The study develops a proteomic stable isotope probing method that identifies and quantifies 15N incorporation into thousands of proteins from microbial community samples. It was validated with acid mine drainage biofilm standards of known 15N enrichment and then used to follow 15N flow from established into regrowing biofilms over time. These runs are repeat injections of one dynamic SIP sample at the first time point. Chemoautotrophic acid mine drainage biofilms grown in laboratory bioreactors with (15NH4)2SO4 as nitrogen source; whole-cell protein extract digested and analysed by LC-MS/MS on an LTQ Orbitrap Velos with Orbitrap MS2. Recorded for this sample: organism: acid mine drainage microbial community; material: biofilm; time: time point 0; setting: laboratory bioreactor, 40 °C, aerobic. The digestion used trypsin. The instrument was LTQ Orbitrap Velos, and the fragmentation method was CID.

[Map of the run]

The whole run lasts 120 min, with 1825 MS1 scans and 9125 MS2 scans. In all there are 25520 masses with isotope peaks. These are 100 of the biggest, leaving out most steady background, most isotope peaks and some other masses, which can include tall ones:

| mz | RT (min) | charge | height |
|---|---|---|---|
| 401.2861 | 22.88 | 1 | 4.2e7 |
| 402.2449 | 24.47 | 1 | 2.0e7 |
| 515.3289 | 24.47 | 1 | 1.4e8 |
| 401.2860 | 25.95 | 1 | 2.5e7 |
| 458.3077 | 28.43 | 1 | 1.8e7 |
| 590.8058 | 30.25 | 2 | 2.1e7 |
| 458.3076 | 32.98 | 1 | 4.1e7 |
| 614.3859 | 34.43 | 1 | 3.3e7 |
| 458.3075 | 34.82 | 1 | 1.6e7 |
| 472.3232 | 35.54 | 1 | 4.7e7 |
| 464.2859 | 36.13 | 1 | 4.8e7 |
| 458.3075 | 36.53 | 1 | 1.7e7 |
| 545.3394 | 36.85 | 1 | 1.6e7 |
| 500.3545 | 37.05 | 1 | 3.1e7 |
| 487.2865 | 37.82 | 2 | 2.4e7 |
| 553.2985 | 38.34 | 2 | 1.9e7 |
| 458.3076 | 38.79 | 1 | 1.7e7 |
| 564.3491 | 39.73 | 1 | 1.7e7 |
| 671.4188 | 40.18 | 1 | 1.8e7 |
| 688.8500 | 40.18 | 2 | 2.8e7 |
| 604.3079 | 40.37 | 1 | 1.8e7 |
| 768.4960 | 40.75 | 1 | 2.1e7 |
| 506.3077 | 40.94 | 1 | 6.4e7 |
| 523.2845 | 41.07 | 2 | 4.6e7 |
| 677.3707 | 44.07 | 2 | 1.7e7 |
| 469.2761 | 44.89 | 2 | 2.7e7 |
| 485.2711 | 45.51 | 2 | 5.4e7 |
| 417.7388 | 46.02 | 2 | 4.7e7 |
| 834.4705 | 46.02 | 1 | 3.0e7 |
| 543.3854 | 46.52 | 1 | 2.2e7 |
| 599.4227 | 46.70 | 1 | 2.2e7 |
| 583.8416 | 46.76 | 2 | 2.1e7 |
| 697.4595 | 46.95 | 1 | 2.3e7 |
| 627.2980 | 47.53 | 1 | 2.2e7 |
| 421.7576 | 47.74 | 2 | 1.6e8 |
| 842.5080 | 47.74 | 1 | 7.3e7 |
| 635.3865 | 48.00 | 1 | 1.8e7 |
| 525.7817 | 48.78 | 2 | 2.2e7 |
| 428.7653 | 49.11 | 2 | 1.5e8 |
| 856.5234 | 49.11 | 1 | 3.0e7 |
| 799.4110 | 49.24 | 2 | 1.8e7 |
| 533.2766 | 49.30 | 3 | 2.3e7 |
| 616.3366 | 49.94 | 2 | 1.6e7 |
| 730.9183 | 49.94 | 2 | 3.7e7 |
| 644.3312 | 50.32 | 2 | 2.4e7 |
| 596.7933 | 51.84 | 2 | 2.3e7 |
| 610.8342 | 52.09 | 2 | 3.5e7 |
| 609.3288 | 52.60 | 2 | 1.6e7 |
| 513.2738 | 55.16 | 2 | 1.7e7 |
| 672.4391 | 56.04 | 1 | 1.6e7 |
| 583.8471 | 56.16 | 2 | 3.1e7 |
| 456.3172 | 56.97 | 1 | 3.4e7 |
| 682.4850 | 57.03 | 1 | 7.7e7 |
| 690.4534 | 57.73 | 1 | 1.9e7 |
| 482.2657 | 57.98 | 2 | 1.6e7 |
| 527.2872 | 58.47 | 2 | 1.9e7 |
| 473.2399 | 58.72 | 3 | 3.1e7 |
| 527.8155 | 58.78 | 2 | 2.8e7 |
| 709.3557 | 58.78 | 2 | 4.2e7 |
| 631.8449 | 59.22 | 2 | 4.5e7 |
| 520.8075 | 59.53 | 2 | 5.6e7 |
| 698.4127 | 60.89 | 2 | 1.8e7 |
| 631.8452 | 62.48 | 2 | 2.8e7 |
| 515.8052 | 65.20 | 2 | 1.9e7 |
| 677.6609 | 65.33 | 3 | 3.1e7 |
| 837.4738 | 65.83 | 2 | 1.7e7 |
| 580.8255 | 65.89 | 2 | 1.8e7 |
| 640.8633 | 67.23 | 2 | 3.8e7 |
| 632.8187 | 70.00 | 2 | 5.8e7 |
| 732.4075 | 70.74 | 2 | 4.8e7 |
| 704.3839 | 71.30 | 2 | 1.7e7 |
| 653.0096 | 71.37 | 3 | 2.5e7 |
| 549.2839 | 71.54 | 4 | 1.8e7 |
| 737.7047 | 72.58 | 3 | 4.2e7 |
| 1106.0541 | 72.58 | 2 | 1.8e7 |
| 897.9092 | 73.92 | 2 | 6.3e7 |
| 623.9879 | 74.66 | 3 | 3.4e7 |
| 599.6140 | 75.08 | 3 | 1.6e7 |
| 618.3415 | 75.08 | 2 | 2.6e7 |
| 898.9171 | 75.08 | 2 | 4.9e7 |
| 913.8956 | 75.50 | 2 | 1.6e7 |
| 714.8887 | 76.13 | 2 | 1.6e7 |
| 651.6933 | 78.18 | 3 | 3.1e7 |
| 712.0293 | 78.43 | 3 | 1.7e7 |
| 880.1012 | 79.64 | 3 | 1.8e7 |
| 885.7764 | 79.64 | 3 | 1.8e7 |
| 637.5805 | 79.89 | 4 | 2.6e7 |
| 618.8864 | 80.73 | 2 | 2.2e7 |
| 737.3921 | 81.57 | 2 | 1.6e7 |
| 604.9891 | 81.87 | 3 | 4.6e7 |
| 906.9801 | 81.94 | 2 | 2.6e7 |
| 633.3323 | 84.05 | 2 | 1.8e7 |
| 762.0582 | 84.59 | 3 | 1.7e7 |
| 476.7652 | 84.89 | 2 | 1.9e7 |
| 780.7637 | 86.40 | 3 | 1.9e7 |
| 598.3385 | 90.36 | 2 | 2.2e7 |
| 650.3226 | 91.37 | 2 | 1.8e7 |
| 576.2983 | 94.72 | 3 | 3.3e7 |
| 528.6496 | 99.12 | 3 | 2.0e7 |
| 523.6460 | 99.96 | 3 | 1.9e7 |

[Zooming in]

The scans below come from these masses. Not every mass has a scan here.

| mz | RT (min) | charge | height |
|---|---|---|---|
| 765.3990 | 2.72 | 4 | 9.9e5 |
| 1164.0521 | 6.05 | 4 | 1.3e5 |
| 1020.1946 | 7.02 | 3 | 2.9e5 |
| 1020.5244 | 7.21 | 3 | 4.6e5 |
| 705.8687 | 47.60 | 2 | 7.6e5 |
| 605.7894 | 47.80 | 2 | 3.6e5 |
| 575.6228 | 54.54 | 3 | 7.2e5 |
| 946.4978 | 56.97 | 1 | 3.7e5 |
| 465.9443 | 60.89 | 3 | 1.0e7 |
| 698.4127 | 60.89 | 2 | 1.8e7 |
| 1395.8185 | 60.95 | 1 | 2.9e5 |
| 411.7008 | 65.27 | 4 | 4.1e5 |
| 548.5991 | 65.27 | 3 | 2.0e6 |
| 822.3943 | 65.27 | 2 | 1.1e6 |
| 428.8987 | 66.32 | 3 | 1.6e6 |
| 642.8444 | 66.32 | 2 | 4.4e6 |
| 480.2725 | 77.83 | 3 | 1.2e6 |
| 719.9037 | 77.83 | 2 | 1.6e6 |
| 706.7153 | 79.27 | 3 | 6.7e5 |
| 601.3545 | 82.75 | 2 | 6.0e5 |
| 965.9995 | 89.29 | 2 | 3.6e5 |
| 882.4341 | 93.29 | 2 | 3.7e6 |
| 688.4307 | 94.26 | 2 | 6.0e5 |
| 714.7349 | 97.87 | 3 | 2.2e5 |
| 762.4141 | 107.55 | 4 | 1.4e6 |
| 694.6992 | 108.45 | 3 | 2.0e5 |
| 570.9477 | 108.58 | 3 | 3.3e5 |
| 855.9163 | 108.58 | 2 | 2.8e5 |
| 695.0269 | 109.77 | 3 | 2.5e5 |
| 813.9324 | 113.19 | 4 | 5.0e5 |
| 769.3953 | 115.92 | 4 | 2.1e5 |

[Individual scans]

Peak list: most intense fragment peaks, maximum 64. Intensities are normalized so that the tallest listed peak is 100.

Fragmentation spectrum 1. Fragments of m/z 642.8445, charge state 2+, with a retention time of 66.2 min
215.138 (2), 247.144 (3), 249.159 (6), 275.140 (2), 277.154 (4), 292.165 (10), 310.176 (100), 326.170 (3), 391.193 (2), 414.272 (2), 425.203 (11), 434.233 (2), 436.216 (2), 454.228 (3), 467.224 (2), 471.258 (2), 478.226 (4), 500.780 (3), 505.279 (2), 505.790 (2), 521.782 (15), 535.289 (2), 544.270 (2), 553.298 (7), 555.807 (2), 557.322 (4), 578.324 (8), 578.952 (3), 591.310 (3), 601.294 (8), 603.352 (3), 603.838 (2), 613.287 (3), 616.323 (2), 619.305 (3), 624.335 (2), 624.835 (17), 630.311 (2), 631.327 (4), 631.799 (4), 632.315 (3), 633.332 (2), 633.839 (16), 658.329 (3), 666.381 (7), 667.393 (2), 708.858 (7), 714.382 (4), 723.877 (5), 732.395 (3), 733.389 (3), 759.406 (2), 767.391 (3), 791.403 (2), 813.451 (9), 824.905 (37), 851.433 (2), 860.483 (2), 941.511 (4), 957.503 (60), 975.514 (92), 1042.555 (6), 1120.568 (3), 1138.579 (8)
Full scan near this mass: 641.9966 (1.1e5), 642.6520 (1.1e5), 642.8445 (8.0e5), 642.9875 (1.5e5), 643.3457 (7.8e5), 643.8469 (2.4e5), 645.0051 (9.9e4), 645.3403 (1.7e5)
Potential peptides:
1) ELTQFLKDYK - secure
Fragment matches: 215.138 [a(2)+], 292.165 [y(2)-H2O+], 310.176 [y(2)+], 326.170 [b(3)-H2O+], 425.203 [y(3)+], 454.228 [b(4)-H2O+], 471.258 [y(7)++], 521.782 [y(8)++], 535.289 [y(4)-H2O+], 553.298 [y(4)+], 578.324 [y(9)++], 591.310 [a(5)+], 601.294 [b(5)-H2O+], 619.305 [b(5)+], 633.839 [precursor-H2O++], 666.381 [y(5)+], 714.382 [b(6)-H2O+], 732.395 [b(6)+], 813.451 [y(6)+], 860.483 [b(7)+], 941.511 [y(7)+], 957.503 [b(8)-H2O+], 975.514 [b(8)+], 1042.555 [y(8)+], 1120.568 [b(9)-H2O+], 1138.579 [b(9)+]

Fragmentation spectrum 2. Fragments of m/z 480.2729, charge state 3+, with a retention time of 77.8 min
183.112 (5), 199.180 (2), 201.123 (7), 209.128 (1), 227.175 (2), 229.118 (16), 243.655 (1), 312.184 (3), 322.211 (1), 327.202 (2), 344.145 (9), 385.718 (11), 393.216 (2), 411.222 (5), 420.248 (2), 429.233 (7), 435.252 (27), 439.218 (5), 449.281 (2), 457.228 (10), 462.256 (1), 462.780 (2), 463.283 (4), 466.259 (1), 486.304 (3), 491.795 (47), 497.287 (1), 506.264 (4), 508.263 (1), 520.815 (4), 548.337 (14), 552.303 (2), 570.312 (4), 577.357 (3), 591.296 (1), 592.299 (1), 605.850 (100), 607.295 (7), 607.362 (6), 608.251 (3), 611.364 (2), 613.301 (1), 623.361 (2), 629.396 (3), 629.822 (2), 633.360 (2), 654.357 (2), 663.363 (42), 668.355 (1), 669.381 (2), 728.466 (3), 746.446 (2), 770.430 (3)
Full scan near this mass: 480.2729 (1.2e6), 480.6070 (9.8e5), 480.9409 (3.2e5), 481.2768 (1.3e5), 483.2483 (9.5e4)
Potential peptides:
1) IDDIIVFHPLTR - secure
Fragment matches: 199.180 [internal II-CO], 201.123 [a(2)+], 227.175 [internal II], 229.118 [b(2)+], 243.655 [y(4)++], 312.184 [y(5)++], 344.145 [b(3)+], 385.718 [y(6)++], 429.233 [a(4)+], 435.252 [y(7)++], 439.218 [b(4)-H2O+], 457.228 [b(4)+], 486.304 [y(4)+], 491.795 [y(8)++], 497.287 [internal IVFH], 548.337 [y(9)++], 552.303 [b(5)-H2O+], 570.312 [b(5)+], 605.850 [y(10)++], 623.361 [y(5)+], 654.357 [y(11)-H2O++], 663.363 [y(11)++], 669.381 [b(6)+], 770.430 [y(6)+]

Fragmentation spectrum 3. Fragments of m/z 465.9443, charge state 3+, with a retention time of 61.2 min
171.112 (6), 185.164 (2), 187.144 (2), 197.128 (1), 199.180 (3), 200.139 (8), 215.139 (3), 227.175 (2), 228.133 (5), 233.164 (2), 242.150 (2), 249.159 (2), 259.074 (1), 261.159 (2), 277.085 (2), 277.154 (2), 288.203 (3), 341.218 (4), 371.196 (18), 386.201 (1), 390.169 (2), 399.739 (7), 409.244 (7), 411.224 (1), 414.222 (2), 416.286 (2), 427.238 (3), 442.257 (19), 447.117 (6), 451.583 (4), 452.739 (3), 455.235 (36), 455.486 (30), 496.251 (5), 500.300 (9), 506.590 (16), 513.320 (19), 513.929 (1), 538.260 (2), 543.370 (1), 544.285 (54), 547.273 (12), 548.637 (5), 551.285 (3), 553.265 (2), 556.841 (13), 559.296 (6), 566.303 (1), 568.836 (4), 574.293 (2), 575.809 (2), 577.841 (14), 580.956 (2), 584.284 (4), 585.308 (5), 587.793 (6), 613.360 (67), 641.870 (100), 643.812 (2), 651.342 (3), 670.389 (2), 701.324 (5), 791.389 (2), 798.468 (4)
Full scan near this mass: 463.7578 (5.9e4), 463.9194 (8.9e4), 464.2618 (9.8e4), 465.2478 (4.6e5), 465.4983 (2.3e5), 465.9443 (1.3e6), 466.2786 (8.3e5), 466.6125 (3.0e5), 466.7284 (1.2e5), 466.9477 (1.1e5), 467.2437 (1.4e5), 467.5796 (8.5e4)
Potential peptides:
1) IGAEVKPGDILVGK - probable
Fragment matches: 171.112 [b(2)+], 199.180 [internal IL-CO], 227.175 [internal IL], 242.150 [b(3)+], 371.196 [b(4)+], 399.739 [y(8)++], 409.244 [y(12)+++], 416.286 [y(4)+], 513.320 [y(10)++], 568.836 [y(11)-H2O++], 577.841 [y(11)++], 613.360 [y(12)++], 641.870 [y(13)++], 798.468 [y(8)+]

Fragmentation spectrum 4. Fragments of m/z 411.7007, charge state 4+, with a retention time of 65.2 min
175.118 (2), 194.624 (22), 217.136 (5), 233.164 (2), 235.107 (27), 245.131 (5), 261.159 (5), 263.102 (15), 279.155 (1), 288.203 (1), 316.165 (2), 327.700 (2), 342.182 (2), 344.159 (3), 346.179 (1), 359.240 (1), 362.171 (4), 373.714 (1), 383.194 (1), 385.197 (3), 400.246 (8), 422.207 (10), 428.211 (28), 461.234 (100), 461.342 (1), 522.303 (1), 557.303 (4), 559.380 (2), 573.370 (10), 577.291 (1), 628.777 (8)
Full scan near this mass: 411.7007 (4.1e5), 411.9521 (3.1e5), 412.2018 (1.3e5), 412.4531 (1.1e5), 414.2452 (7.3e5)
Potential peptides:
1) DFVEEYVMKDGRR - probable
Fragment matches: 175.118 [y(1)+], 194.624 [y(3)++], 235.107 [a(2)+], 263.102 [b(2)+], 342.182 [y(8)+++], 344.159 [b(3)-H2O+], 346.179 [y(11)++++], 362.171 [b(3)+], 385.197 [y(9)+++], 428.211 [y(10)+++], 461.234 [y(11)+++], 577.291 [y(9)++], 628.777 [b(10)++]

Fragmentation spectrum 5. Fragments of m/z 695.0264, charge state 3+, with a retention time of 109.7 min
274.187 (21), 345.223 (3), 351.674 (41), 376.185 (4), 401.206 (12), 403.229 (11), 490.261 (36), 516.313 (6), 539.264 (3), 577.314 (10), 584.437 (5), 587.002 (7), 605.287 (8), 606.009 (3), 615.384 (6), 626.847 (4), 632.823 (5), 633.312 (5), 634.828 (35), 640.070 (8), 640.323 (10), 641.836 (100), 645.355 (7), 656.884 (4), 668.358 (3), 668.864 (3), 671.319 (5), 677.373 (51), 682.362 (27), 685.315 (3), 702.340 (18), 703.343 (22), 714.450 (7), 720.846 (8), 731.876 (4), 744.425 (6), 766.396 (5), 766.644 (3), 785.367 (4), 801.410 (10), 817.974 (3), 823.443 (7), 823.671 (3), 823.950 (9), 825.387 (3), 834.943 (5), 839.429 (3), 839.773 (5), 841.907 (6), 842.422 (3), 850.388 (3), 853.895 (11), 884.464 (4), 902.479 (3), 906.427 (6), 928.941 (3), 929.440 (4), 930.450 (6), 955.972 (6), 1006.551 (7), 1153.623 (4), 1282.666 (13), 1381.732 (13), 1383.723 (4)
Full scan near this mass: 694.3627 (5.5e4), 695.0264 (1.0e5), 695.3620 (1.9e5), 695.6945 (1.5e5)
Potential peptides:
1) LLSDLVHDLFQ(+0.98)VPDSEVR - secure
Fragment matches: 274.187 [y(2)+], 351.674 [y(6)++], 376.185 [internal DLF], 401.206 [y(7)++], 403.229 [y(3)+], 490.261 [y(4)+], 539.264 [y(9)++], 577.314 [b(10)++], 605.287 [y(5)+], 641.836 [b(11)++], 682.362 [b(12)-H2O++], 685.315 [y(6)-NH3+], 702.340 [y(6)+], 801.410 [y(7)+], 930.450 [y(8)+], 1006.551 [b(9)+], 1153.623 [b(10)+], 1282.666 [b(11)+], 1381.732 [b(12)+]

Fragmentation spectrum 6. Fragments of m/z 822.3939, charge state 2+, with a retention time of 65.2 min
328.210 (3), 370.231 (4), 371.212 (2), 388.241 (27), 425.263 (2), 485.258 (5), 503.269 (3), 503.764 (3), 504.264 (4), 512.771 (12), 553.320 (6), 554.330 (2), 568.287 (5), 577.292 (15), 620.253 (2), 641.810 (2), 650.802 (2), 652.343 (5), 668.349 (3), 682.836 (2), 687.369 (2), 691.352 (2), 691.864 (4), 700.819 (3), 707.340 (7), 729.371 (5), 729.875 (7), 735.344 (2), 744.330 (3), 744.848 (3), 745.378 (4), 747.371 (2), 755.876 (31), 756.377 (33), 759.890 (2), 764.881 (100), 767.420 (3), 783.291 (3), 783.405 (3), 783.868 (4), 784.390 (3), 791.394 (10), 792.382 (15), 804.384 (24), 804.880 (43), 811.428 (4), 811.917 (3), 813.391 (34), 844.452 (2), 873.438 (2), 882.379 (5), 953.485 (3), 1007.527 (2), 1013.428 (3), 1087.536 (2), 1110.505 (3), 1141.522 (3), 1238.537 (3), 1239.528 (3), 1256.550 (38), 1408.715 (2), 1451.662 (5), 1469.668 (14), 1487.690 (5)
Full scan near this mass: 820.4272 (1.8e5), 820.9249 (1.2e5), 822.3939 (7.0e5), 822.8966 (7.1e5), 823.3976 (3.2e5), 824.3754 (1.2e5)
Potential peptides:
1) DFVEEYVMKDGRR - secure
Fragment matches: 370.231 [y(3)-H2O+], 371.212 [y(3)-NH3+], 388.241 [y(3)+], 485.258 [y(4)-H2O+], 503.269 [y(4)+], 503.764 [y(8)-H2O++], 504.264 [y(8)-H2O++ 13C], 512.771 [y(8)++], 568.287 [y(9)-H2O++], 577.292 [y(9)++], 620.253 [b(5)+], 641.810 [y(10)++], 682.836 [y(11)-NH3++], 691.352 [y(11)++], 735.344 [b(12)++], 745.378 [y(6)-NH3+], 755.876 [y(12)-H2O++], 756.377 [y(12)-H2O++ 13C], 764.881 [y(12)++], 813.391 [precursor-H2O++], 844.452 [y(7)-NH3+], 882.379 [b(7)+], 1013.428 [b(8)+], 1141.522 [b(9)+], 1238.537 [b(10)-H2O+], 1239.528 [b(10)-NH3+], 1256.550 [b(10)+], 1451.662 [b(12)-H2O+], 1469.668 [b(12)+]

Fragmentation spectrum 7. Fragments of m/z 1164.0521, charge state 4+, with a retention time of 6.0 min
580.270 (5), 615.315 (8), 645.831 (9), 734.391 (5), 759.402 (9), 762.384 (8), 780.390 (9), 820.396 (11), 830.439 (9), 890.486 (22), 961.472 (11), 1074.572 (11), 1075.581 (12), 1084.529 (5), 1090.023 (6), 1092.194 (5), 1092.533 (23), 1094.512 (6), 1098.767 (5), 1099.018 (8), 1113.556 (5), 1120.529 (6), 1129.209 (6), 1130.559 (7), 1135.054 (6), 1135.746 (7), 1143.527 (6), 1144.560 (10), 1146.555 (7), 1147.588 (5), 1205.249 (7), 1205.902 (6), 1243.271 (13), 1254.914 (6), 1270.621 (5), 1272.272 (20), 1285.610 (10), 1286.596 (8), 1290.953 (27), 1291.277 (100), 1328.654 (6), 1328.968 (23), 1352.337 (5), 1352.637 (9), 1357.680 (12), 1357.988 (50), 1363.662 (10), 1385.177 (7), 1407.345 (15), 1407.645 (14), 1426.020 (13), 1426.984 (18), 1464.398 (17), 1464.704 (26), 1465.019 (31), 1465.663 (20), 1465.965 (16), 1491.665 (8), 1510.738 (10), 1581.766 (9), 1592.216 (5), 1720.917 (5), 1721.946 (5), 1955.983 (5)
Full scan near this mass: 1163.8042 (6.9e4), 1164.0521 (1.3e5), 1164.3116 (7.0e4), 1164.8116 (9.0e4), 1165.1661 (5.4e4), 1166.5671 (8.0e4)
Potential peptides: no confident match

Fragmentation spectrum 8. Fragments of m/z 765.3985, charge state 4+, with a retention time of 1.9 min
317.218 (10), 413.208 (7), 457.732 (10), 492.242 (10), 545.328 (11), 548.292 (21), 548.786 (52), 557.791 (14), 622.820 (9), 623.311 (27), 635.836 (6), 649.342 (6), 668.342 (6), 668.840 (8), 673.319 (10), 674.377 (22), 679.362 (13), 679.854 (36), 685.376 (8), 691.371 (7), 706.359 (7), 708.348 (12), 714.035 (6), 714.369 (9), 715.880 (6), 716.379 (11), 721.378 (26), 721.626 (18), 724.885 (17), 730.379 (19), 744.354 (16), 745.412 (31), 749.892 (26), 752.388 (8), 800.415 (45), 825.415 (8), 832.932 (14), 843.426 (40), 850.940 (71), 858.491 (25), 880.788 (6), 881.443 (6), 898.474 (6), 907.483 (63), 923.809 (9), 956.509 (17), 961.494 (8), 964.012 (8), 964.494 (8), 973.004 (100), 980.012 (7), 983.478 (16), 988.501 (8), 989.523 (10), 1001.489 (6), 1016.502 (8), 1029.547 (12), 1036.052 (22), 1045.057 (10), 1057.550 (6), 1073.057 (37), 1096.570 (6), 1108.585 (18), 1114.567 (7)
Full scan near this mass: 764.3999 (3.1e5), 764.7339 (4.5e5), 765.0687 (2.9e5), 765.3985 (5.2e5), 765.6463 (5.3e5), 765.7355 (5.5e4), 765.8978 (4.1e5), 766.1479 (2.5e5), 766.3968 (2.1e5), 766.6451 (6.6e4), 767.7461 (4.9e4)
Potential peptides:
1) SALQ(+0.98)NAASVASLMLTTEVMIADIPEKEPK - uncertain
2) SALQN(+0.98)AASVASLMLTTEVMIADIPEKEPK - outside chance
The fragments leave the site open.
Fragment matches, assuming the first: 635.836 [y(11)++], 685.376 [y(12)++], 744.354 [b(8)+], 749.892 [y(13)++], 800.415 [y(14)++], 825.415 [b(9)-H2O+], 843.426 [b(9)+], 850.940 [y(15)++], 898.474 [y(16)-H2O++], 907.483 [y(16)++], 964.012 [y(17)-H2O++], 964.494 [y(17)-NH3++], 973.004 [y(17)++], 983.478 [b(11)-H2O+], 1001.489 [b(11)+], 1029.547 [y(18)++], 1073.057 [y(19)++], 1096.570 [b(12)-H2O+], 1108.585 [y(20)++], 1114.567 [b(12)+]

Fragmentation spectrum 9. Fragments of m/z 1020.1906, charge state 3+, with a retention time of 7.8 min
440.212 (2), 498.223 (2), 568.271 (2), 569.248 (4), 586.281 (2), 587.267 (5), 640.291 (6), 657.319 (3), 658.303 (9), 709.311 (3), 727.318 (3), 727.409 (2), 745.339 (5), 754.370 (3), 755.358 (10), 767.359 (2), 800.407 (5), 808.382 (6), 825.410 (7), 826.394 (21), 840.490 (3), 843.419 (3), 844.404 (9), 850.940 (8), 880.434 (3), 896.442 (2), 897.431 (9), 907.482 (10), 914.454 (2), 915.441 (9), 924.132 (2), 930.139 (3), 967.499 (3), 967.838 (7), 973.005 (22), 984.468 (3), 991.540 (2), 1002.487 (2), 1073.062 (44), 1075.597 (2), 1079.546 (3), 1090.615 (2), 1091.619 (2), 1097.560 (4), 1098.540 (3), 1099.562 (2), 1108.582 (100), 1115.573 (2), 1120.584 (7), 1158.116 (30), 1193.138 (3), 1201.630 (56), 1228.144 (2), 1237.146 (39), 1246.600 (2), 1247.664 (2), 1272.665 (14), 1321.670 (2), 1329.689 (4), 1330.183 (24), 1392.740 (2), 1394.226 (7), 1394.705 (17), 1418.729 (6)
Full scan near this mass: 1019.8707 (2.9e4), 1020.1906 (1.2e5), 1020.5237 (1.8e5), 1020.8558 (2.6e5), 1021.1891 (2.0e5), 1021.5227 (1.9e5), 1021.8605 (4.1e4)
Potential peptides:
1) SALQ(+0.98)NAASVASLMLTTEVMIADIPEKEPK - uncertain
2) SALQN(+0.98)AASVASLMLTTEVMIADIPEKEPK - outside chance
The fragments leave the site open.
Fragment matches, assuming the first: 498.223 [b(5)-NH3+], 568.271 [b(6)-H2O+], 569.248 [b(6)-NH3+], 586.281 [b(6)+], 640.291 [b(7)-NH3+], 657.319 [b(7)+], 727.318 [b(8)-NH3+], 800.407 [y(14)++], 825.410 [b(9)-H2O+], 826.394 [b(9)-NH3+], 840.490 [y(7)+], 843.419 [b(9)+], 850.940 [y(15)++], 896.442 [b(10)-H2O+], 897.431 [b(10)-NH3+], 907.482 [y(16)++], 914.454 [b(10)+], 967.499 [y(27)+++], 967.838 [y(27)+++ 13C], 973.005 [y(17)++], 984.468 [b(11)-NH3+], 1073.062 [y(19)++], 1099.562 [y(20)-H2O++], 1108.582 [y(20)++], 1158.116 [y(21)++], 1201.630 [y(22)++], 1228.144 [y(23)-H2O++], 1237.146 [y(23)++], 1272.665 [y(24)++], 1329.689 [y(25)++], 1394.226 [y(26)++]

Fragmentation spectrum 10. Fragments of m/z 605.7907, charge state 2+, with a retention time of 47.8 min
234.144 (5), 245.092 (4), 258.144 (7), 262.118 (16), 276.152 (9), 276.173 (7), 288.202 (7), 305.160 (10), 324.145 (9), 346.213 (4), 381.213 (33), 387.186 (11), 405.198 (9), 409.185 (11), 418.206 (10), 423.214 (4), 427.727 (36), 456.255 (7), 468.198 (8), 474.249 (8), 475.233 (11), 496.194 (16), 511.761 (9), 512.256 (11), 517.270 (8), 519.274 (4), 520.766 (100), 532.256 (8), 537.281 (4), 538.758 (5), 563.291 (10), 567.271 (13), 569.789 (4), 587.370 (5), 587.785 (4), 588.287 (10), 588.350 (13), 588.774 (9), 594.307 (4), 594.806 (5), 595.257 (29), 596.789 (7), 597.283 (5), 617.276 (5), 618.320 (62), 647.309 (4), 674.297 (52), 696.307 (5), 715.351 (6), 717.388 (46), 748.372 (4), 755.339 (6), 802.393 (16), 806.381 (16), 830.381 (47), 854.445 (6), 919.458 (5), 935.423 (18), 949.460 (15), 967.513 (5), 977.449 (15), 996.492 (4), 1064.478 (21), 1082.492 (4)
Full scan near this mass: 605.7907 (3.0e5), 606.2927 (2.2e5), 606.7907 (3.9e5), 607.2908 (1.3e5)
Potential peptides:
1) FNFKGPDQ(+0.98)Q(+0.98)K - secure
Fragment matches: 245.092 [b(2)-NH3+], 258.144 [y(2)-H2O+], 262.118 [b(2)+], 276.152 [y(2)+], 387.186 [y(3)-H2O+], 405.198 [y(3)+], 409.185 [b(3)+], 475.233 [y(8)++], 519.274 [b(4)-H2O+], 532.256 [y(9)++], 537.281 [b(4)+], 594.307 [b(5)+], 596.789 [precursor-H2O++], 617.276 [y(5)+], 674.297 [y(6)+], 802.393 [y(7)+], 806.381 [b(7)+], 935.423 [b(8)+], 949.460 [y(8)+]

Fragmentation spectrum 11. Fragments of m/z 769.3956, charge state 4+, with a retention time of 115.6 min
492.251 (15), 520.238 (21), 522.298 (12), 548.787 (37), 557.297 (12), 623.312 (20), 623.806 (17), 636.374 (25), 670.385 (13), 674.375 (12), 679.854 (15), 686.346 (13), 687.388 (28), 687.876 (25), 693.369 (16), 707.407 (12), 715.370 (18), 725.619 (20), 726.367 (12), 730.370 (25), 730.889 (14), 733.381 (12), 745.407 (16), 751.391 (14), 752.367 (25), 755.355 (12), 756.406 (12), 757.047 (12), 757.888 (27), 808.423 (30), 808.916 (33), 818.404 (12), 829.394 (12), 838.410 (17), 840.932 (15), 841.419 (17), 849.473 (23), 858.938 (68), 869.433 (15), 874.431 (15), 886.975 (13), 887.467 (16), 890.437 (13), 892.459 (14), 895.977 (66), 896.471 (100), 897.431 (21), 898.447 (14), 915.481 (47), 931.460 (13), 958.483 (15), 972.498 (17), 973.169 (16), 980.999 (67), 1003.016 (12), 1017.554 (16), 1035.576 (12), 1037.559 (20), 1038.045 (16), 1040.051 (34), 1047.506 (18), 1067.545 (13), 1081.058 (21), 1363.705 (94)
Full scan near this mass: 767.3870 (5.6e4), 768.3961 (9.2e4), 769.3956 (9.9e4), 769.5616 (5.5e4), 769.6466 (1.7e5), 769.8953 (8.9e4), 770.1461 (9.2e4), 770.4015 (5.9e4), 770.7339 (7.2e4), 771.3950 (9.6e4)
Potential peptides:
1) SALQN(+0.98)AASVASLMLTTEVM(+15.99)IADIPEKEPK - favoured
2) SALQ(+0.98)NAASVASLMLTTEVM(+15.99)IADIPEKEPK - outside chance
Fragment matches, assuming the first: 693.369 [y(12)++], 757.888 [y(13)++], 858.938 [y(15)++], 892.459 [y(25)+++], 897.431 [b(10)-NH3+], 915.481 [y(16)++], 980.999 [y(17)++], 1081.058 [y(19)++]

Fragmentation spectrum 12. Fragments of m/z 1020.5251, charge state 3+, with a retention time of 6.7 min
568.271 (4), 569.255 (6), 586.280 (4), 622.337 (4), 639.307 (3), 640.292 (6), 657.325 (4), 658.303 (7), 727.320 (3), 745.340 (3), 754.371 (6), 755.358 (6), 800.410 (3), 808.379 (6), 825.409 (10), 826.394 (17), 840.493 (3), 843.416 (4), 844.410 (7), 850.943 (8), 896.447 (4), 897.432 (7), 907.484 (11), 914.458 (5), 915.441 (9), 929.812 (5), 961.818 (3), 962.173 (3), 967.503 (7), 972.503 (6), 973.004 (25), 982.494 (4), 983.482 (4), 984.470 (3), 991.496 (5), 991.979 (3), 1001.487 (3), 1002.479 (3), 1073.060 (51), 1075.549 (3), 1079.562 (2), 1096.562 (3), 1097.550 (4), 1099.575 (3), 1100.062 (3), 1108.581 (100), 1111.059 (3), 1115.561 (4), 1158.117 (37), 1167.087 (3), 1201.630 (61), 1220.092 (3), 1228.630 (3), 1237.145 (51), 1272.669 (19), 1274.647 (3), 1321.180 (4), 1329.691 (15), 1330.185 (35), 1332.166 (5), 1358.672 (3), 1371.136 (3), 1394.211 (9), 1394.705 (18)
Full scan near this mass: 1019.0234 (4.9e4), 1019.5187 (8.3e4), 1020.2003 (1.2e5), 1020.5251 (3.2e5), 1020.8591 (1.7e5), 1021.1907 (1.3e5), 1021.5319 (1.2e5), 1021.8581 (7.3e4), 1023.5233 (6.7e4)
Potential peptides:
1) SALQN(+0.98)AASVASLMLTTEVMIADIPEKEPK picked at isotope +1 - uncertain
2) SALQ(+0.98)NAASVASLMLTTEVMIADIPEKEPK picked at isotope +1 - outside chance
Fragment matches, assuming the first: 568.271 [b(6)-H2O+], 569.255 [b(6)-NH3+], 586.280 [b(6)+], 639.307 [b(7)-H2O+], 640.292 [b(7)-NH3+], 657.325 [b(7)+], 727.320 [b(8)-NH3+], 800.410 [y(14)++], 825.409 [b(9)-H2O+], 826.394 [b(9)-NH3+], 840.493 [y(7)+], 843.416 [b(9)+], 850.943 [y(15)++], 896.447 [b(10)-H2O+], 897.432 [b(10)-NH3+], 907.484 [y(16)++], 914.458 [b(10)+], 929.812 [y(26)+++], 967.503 [y(27)+++], 973.004 [y(17)++], 983.482 [b(11)-H2O+], 984.470 [b(11)-NH3+], 1001.487 [b(11)+], 1073.060 [y(19)++], 1096.562 [b(12)-H2O+], 1097.550 [b(12)-NH3+], 1099.575 [y(20)-H2O++], 1100.062 [y(20)-NH3++], 1108.581 [y(20)++], 1158.117 [y(21)++], 1201.630 [y(22)++], 1228.630 [y(23)-NH3++], 1237.145 [y(23)++], 1272.669 [y(24)++], 1321.180 [y(25)-H2O++], 1330.185 [y(25)++], 1394.211 [y(26)++], 1394.705 [y(26)++ 13C]

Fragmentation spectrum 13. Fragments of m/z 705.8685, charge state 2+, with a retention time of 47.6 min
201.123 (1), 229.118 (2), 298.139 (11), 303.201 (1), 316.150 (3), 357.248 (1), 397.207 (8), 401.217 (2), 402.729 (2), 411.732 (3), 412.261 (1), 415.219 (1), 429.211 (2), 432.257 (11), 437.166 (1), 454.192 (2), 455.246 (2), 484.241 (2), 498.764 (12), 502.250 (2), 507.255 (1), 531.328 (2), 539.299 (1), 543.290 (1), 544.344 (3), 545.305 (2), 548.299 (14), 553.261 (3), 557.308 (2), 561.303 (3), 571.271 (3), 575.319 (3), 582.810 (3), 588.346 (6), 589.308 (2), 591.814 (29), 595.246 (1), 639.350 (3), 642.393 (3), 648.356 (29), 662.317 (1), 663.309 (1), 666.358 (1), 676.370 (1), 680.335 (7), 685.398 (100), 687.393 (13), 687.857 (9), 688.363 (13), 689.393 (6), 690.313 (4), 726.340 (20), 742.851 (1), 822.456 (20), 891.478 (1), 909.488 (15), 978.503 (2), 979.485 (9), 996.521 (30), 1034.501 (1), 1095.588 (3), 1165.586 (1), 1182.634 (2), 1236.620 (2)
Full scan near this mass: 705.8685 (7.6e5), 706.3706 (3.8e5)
Potential peptides:
1) N(+0.98)LSVSSHPGVSVAR - secure
Fragment matches: 201.123 [a(2)+], 229.118 [b(2)+], 298.139 [b(3)-H2O+], 316.150 [b(3)+], 397.207 [b(4)-H2O+], 402.729 [y(8)-H2O++], 411.732 [y(8)++], 415.219 [b(4)+], 432.257 [y(4)+], 455.246 [y(9)++], 484.241 [b(5)-H2O+], 498.764 [y(10)++], 502.250 [b(5)+], 531.328 [y(5)+], 548.299 [y(11)++], 571.271 [b(6)-H2O+], 582.810 [y(12)-H2O++], 588.346 [y(6)+], 591.814 [y(12)++], 639.350 [y(13)-H2O++], 648.356 [y(13)++], 685.398 [y(7)+], 726.340 [b(7)+], 822.456 [y(8)+], 891.478 [y(9)-H2O+], 909.488 [y(9)+], 978.503 [y(10)-H2O+], 979.485 [b(10)+], 996.521 [y(10)+], 1095.588 [y(11)+], 1165.586 [b(12)+], 1236.620 [b(13)+]

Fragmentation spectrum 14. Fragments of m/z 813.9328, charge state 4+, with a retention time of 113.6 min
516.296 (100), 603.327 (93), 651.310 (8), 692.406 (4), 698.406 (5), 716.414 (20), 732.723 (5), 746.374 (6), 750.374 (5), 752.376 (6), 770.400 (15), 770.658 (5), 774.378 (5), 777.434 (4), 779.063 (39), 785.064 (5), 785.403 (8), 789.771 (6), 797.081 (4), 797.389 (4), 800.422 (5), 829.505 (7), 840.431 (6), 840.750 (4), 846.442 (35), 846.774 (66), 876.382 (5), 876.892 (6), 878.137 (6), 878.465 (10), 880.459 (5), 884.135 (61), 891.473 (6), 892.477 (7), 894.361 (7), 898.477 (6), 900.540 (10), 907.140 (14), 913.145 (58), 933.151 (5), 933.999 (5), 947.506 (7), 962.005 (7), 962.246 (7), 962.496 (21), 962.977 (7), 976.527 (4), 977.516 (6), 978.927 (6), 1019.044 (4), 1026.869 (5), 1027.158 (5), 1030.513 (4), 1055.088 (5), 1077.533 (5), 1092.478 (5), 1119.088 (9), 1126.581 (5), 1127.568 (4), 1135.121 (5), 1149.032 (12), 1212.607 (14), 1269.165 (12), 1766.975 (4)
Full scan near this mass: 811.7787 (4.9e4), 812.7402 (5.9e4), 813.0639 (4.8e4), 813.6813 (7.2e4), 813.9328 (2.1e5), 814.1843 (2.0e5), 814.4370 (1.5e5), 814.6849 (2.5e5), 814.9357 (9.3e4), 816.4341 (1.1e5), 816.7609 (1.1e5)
Potential peptides:
1) AVADRAPLKGQ(+0.98)ELTSEEVADATVALLSPLMR - outside chance
Fragment matches: 516.296 [y(4)+], 603.327 [y(5)+], 698.406 [y(6)-H2O+], 716.414 [y(6)+], 777.434 [b(8)-NH3+], 785.064 [b(23)+++], 785.403 [b(23)+++ 13C], 829.505 [y(7)+], 846.442 [b(25)+++], 846.774 [b(25)+++ 13C], 884.135 [b(26)+++], 892.477 [y(17)-H2O++], 900.540 [y(8)+], 913.145 [b(27)+++], 1026.869 [b(30)+++], 1127.568 [b(22)++], 1212.607 [b(24)++], 1269.165 [b(25)++]

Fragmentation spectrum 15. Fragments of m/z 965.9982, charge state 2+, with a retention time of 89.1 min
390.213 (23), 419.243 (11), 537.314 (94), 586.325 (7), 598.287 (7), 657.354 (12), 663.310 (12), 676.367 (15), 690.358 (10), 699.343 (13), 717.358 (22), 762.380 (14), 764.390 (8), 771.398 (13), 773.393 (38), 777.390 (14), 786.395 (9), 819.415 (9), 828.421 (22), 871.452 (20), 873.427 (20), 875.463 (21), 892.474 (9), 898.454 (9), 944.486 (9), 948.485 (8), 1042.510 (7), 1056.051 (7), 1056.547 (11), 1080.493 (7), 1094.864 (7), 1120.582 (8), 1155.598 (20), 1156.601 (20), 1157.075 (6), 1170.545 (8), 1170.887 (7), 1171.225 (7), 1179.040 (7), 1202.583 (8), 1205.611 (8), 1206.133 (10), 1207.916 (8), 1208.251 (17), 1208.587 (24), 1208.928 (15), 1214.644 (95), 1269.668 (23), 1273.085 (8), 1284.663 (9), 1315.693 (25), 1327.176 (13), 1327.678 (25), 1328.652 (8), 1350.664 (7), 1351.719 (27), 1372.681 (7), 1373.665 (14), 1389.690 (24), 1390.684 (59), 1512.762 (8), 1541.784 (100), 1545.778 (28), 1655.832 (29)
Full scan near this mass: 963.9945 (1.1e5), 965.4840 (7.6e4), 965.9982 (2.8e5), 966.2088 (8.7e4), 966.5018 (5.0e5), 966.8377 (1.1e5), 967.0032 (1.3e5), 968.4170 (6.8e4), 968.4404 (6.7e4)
Potential peptides:
1) FKNPETPEILVEDMIR - secure
Fragment matches: 390.213 [b(3)+], 419.243 [y(3)+], 663.310 [y(5)+], 690.358 [b(12)-H2O++], 699.343 [b(6)-H2O+], 717.358 [b(6)+], 762.380 [y(6)+], 771.398 [y(13)++], 819.415 [y(14)-H2O++], 828.421 [y(14)++], 875.463 [y(7)+], 892.474 [y(15)++], 1056.547 [b(9)+], 1214.644 [y(10)+], 1315.693 [y(11)+], 1512.762 [b(13)+], 1541.784 [y(13)+], 1655.832 [y(14)+]

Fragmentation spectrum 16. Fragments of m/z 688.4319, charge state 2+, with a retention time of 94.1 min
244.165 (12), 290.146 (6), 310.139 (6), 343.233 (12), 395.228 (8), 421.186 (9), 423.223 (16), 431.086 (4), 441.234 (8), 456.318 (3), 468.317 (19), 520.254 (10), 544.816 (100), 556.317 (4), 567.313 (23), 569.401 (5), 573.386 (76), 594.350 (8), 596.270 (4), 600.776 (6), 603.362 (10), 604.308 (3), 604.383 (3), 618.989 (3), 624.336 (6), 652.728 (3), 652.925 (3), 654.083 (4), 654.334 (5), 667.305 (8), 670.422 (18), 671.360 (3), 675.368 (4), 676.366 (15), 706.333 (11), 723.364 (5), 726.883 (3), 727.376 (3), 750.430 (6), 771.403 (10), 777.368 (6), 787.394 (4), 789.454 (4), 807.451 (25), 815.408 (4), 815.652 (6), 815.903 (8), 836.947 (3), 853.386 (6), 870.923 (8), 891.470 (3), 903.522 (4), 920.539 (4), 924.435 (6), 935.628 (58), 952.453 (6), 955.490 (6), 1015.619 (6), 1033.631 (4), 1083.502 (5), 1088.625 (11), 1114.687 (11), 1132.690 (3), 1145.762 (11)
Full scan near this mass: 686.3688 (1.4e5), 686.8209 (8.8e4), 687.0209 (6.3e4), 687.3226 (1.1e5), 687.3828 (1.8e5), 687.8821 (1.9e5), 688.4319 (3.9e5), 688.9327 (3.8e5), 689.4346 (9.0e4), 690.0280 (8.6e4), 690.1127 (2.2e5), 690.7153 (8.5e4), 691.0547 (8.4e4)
Potential peptides:
1) ETPLPGVLLLVPK - secure
Fragment matches: 244.165 [y(2)+], 310.139 [b(3)-H2O+], 343.233 [y(3)+], 423.223 [b(4)-H2O+], 441.234 [b(4)+], 456.318 [y(4)+], 468.317 [y(9)++], 569.401 [y(5)+], 573.386 [y(11)++], 676.366 [b(7)-H2O+], 789.454 [b(8)-H2O+], 920.539 [b(9)+], 935.628 [y(9)+], 1015.619 [b(10)-H2O+], 1033.631 [b(10)+], 1114.687 [b(11)-H2O+], 1132.690 [b(11)+], 1145.762 [y(11)+]

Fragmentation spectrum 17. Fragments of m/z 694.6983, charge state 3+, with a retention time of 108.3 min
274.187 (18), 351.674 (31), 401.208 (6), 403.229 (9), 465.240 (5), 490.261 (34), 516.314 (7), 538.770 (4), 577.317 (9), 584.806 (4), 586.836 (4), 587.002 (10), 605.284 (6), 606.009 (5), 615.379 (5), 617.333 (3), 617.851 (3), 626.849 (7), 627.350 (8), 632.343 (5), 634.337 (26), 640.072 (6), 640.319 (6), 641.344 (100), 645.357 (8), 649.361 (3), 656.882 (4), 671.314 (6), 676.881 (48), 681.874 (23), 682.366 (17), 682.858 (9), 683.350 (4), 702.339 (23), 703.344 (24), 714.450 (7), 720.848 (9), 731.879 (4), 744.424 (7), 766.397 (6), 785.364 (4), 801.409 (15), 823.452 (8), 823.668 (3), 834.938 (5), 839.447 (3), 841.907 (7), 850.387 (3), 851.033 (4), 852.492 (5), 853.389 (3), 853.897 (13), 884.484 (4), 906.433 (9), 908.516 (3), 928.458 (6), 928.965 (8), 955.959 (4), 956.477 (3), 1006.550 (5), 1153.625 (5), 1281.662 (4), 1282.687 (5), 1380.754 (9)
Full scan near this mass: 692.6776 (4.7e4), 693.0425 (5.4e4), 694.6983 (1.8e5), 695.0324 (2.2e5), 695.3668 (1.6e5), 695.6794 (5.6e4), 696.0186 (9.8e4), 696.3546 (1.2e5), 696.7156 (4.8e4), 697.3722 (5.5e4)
Relative to scan 5, this peptide measures about 0.98 Da lighter. Recurring here: that scan's y(2)+, y(3)+, y(4)+, y(5)+, y(6)+, y(6)++, y(7)+ and y(7)++. Shifted by that mass, divided by the ion's charge: scan 5's b(11)++ to 641.344, b(12)+ to 1380.754, y(9)++ to 538.770.
Potential peptides:
1) LLSDLVHDLFQVPDSEVR - secure
Fragment matches: 274.187 [y(2)+], 351.674 [y(6)++], 401.208 [y(7)++], 403.229 [y(3)+], 465.240 [y(8)++], 490.261 [y(4)+], 538.770 [y(9)++], 577.317 [b(10)++], 605.284 [y(5)+], 632.343 [b(11)-H2O++], 641.344 [b(11)++], 681.874 [b(12)-H2O++], 682.366 [b(12)-NH3++], 702.339 [y(6)+], 801.409 [y(7)+], 928.458 [y(16)++], 928.965 [y(16)++ 13C], 1006.550 [b(9)+], 1153.625 [b(10)+], 1380.754 [b(12)+]

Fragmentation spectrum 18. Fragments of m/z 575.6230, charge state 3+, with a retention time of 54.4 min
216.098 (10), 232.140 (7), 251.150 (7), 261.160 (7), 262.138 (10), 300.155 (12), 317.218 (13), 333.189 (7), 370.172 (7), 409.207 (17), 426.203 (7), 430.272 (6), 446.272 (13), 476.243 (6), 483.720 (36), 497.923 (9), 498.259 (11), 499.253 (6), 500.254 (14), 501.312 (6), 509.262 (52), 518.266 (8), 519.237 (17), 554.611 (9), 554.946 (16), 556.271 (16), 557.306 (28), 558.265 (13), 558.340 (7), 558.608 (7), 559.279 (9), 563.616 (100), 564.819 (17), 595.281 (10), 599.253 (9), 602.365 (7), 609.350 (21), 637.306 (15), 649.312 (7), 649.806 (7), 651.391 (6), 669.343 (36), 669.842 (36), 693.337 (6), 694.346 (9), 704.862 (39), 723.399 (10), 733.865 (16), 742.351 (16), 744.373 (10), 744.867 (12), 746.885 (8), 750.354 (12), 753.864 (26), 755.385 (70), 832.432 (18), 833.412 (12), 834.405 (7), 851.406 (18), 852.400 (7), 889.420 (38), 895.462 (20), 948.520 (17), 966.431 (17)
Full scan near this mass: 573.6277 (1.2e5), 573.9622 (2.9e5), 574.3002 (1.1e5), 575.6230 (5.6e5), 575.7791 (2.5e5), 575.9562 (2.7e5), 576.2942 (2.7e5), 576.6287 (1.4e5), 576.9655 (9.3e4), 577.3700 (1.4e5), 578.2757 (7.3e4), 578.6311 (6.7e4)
Potential peptides:
1) NTTAGNSEEVLPHLSR - favoured
Fragment matches: 216.098 [b(2)+], 370.172 [b(4)-H2O+], 609.350 [y(5)+], 669.343 [y(12)++], 669.842 [y(12)++ 13C], 704.862 [y(13)++], 755.385 [y(14)++]

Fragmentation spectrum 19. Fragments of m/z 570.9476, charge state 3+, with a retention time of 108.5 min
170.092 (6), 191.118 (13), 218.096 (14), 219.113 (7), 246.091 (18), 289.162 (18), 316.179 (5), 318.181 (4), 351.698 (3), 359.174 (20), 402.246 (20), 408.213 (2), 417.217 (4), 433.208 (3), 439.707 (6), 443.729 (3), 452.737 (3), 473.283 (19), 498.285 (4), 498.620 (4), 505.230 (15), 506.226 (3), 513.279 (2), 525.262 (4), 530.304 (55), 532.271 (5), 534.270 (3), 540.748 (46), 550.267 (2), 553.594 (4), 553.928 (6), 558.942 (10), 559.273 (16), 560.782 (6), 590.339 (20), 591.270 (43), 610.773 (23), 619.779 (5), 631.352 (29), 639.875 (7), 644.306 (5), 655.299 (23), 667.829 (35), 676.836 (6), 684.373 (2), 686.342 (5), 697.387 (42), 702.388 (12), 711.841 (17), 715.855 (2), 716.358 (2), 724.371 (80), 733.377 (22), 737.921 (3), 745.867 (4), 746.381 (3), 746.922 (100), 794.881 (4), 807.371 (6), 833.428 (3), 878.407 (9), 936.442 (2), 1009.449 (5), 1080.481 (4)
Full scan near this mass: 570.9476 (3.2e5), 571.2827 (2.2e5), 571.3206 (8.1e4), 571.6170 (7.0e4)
Potential peptides:
1) NMIDVAYAMATGALNR - secure
Fragment matches: 218.096 [a(2)+], 246.091 [b(2)+], 289.162 [y(2)+], 316.179 [y(6)++], 351.698 [y(7)++], 359.174 [b(3)+], 402.246 [y(3)+], 408.213 [y(8)-H2O++], 417.217 [y(8)++], 443.729 [y(9)-H2O++], 452.737 [y(9)++], 473.283 [y(4)+], 513.279 [y(5)-NH3+], 525.262 [y(10)-H2O++], 530.304 [y(5)+], 534.270 [y(10)++], 560.782 [y(11)-H2O++], 631.352 [y(6)+], 644.306 [b(6)+], 667.829 [y(13)-H2O++], 676.836 [y(13)++], 684.373 [y(7)-H2O+], 702.388 [y(7)+], 724.371 [y(14)-H2O++], 733.377 [y(14)++], 807.371 [b(7)+], 833.428 [y(8)+], 878.407 [b(8)+], 1009.449 [b(9)+], 1080.481 [b(10)+]

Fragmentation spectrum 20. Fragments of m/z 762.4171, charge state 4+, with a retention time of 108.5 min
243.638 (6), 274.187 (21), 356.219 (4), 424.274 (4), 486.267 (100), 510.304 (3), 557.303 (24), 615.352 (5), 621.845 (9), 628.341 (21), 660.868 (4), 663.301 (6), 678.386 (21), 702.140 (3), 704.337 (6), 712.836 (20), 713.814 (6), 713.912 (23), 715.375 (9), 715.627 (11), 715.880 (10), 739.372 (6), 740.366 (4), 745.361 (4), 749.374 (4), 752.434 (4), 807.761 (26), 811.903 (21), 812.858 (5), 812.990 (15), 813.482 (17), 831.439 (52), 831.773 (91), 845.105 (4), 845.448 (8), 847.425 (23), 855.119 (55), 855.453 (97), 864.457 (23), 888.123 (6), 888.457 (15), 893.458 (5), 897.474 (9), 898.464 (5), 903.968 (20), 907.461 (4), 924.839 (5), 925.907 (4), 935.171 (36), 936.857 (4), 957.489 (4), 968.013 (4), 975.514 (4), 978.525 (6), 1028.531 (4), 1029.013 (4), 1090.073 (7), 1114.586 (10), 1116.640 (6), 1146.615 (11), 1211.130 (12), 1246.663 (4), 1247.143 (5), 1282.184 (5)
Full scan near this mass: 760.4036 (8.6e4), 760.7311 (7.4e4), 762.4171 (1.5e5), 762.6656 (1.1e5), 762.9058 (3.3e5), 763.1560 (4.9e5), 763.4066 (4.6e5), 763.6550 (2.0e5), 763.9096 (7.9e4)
Potential peptides: unknown

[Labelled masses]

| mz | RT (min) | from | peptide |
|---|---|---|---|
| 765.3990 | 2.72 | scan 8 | SALQ(+0.98)NAASVASLMLTTEVMIADIPEKEPK (site uncertain) |
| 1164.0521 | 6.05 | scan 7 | unknown |
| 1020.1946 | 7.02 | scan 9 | SALQ(+0.98)NAASVASLMLTTEVMIADIPEKEPK (site uncertain) |
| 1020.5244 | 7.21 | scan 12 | SALQN(+0.98)AASVASLMLTTEVMIADIPEKEPK picked at isotope +1 (uncertain) |
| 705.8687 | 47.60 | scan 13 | N(+0.98)LSVSSHPGVSVAR |
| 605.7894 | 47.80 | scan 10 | FNFKGPDQ(+0.98)Q(+0.98)K |
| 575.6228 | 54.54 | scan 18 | NTTAGNSEEVLPHLSR (uncertain) |
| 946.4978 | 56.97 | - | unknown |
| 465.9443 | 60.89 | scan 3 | IGAEVKPGDILVGK |
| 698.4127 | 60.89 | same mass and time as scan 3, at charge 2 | IGAEVKPGDILVGK |
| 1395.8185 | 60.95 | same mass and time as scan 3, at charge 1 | IGAEVKPGDILVGK |
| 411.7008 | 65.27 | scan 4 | DFVEEYVMKDGRR |
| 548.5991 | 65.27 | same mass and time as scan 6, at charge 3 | DFVEEYVMKDGRR |
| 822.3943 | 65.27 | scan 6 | DFVEEYVMKDGRR |
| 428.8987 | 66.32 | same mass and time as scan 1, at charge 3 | ELTQFLKDYK |
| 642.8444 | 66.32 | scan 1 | ELTQFLKDYK |
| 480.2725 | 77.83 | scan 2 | IDDIIVFHPLTR |
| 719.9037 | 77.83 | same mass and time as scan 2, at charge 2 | IDDIIVFHPLTR |
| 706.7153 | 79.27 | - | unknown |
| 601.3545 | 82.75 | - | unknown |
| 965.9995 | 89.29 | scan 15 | FKNPETPEILVEDMIR |
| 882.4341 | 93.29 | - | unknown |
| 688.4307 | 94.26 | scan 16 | ETPLPGVLLLVPK |
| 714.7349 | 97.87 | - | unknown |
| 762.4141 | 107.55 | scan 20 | unknown |
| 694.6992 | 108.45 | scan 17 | LLSDLVHDLFQVPDSEVR |
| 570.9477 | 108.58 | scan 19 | NMIDVAYAMATGALNR |
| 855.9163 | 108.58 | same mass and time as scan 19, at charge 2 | NMIDVAYAMATGALNR |
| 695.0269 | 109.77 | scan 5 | LLSDLVHDLFQ(+0.98)VPDSEVR |
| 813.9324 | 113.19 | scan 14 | AVADRAPLKGQ(+0.98)ELTSEEVADATVALLSPLMR (only a guess) |
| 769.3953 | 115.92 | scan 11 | SALQN(+0.98)AASVASLMLTTEVM(+15.99)IADIPEKEPK (uncertain) |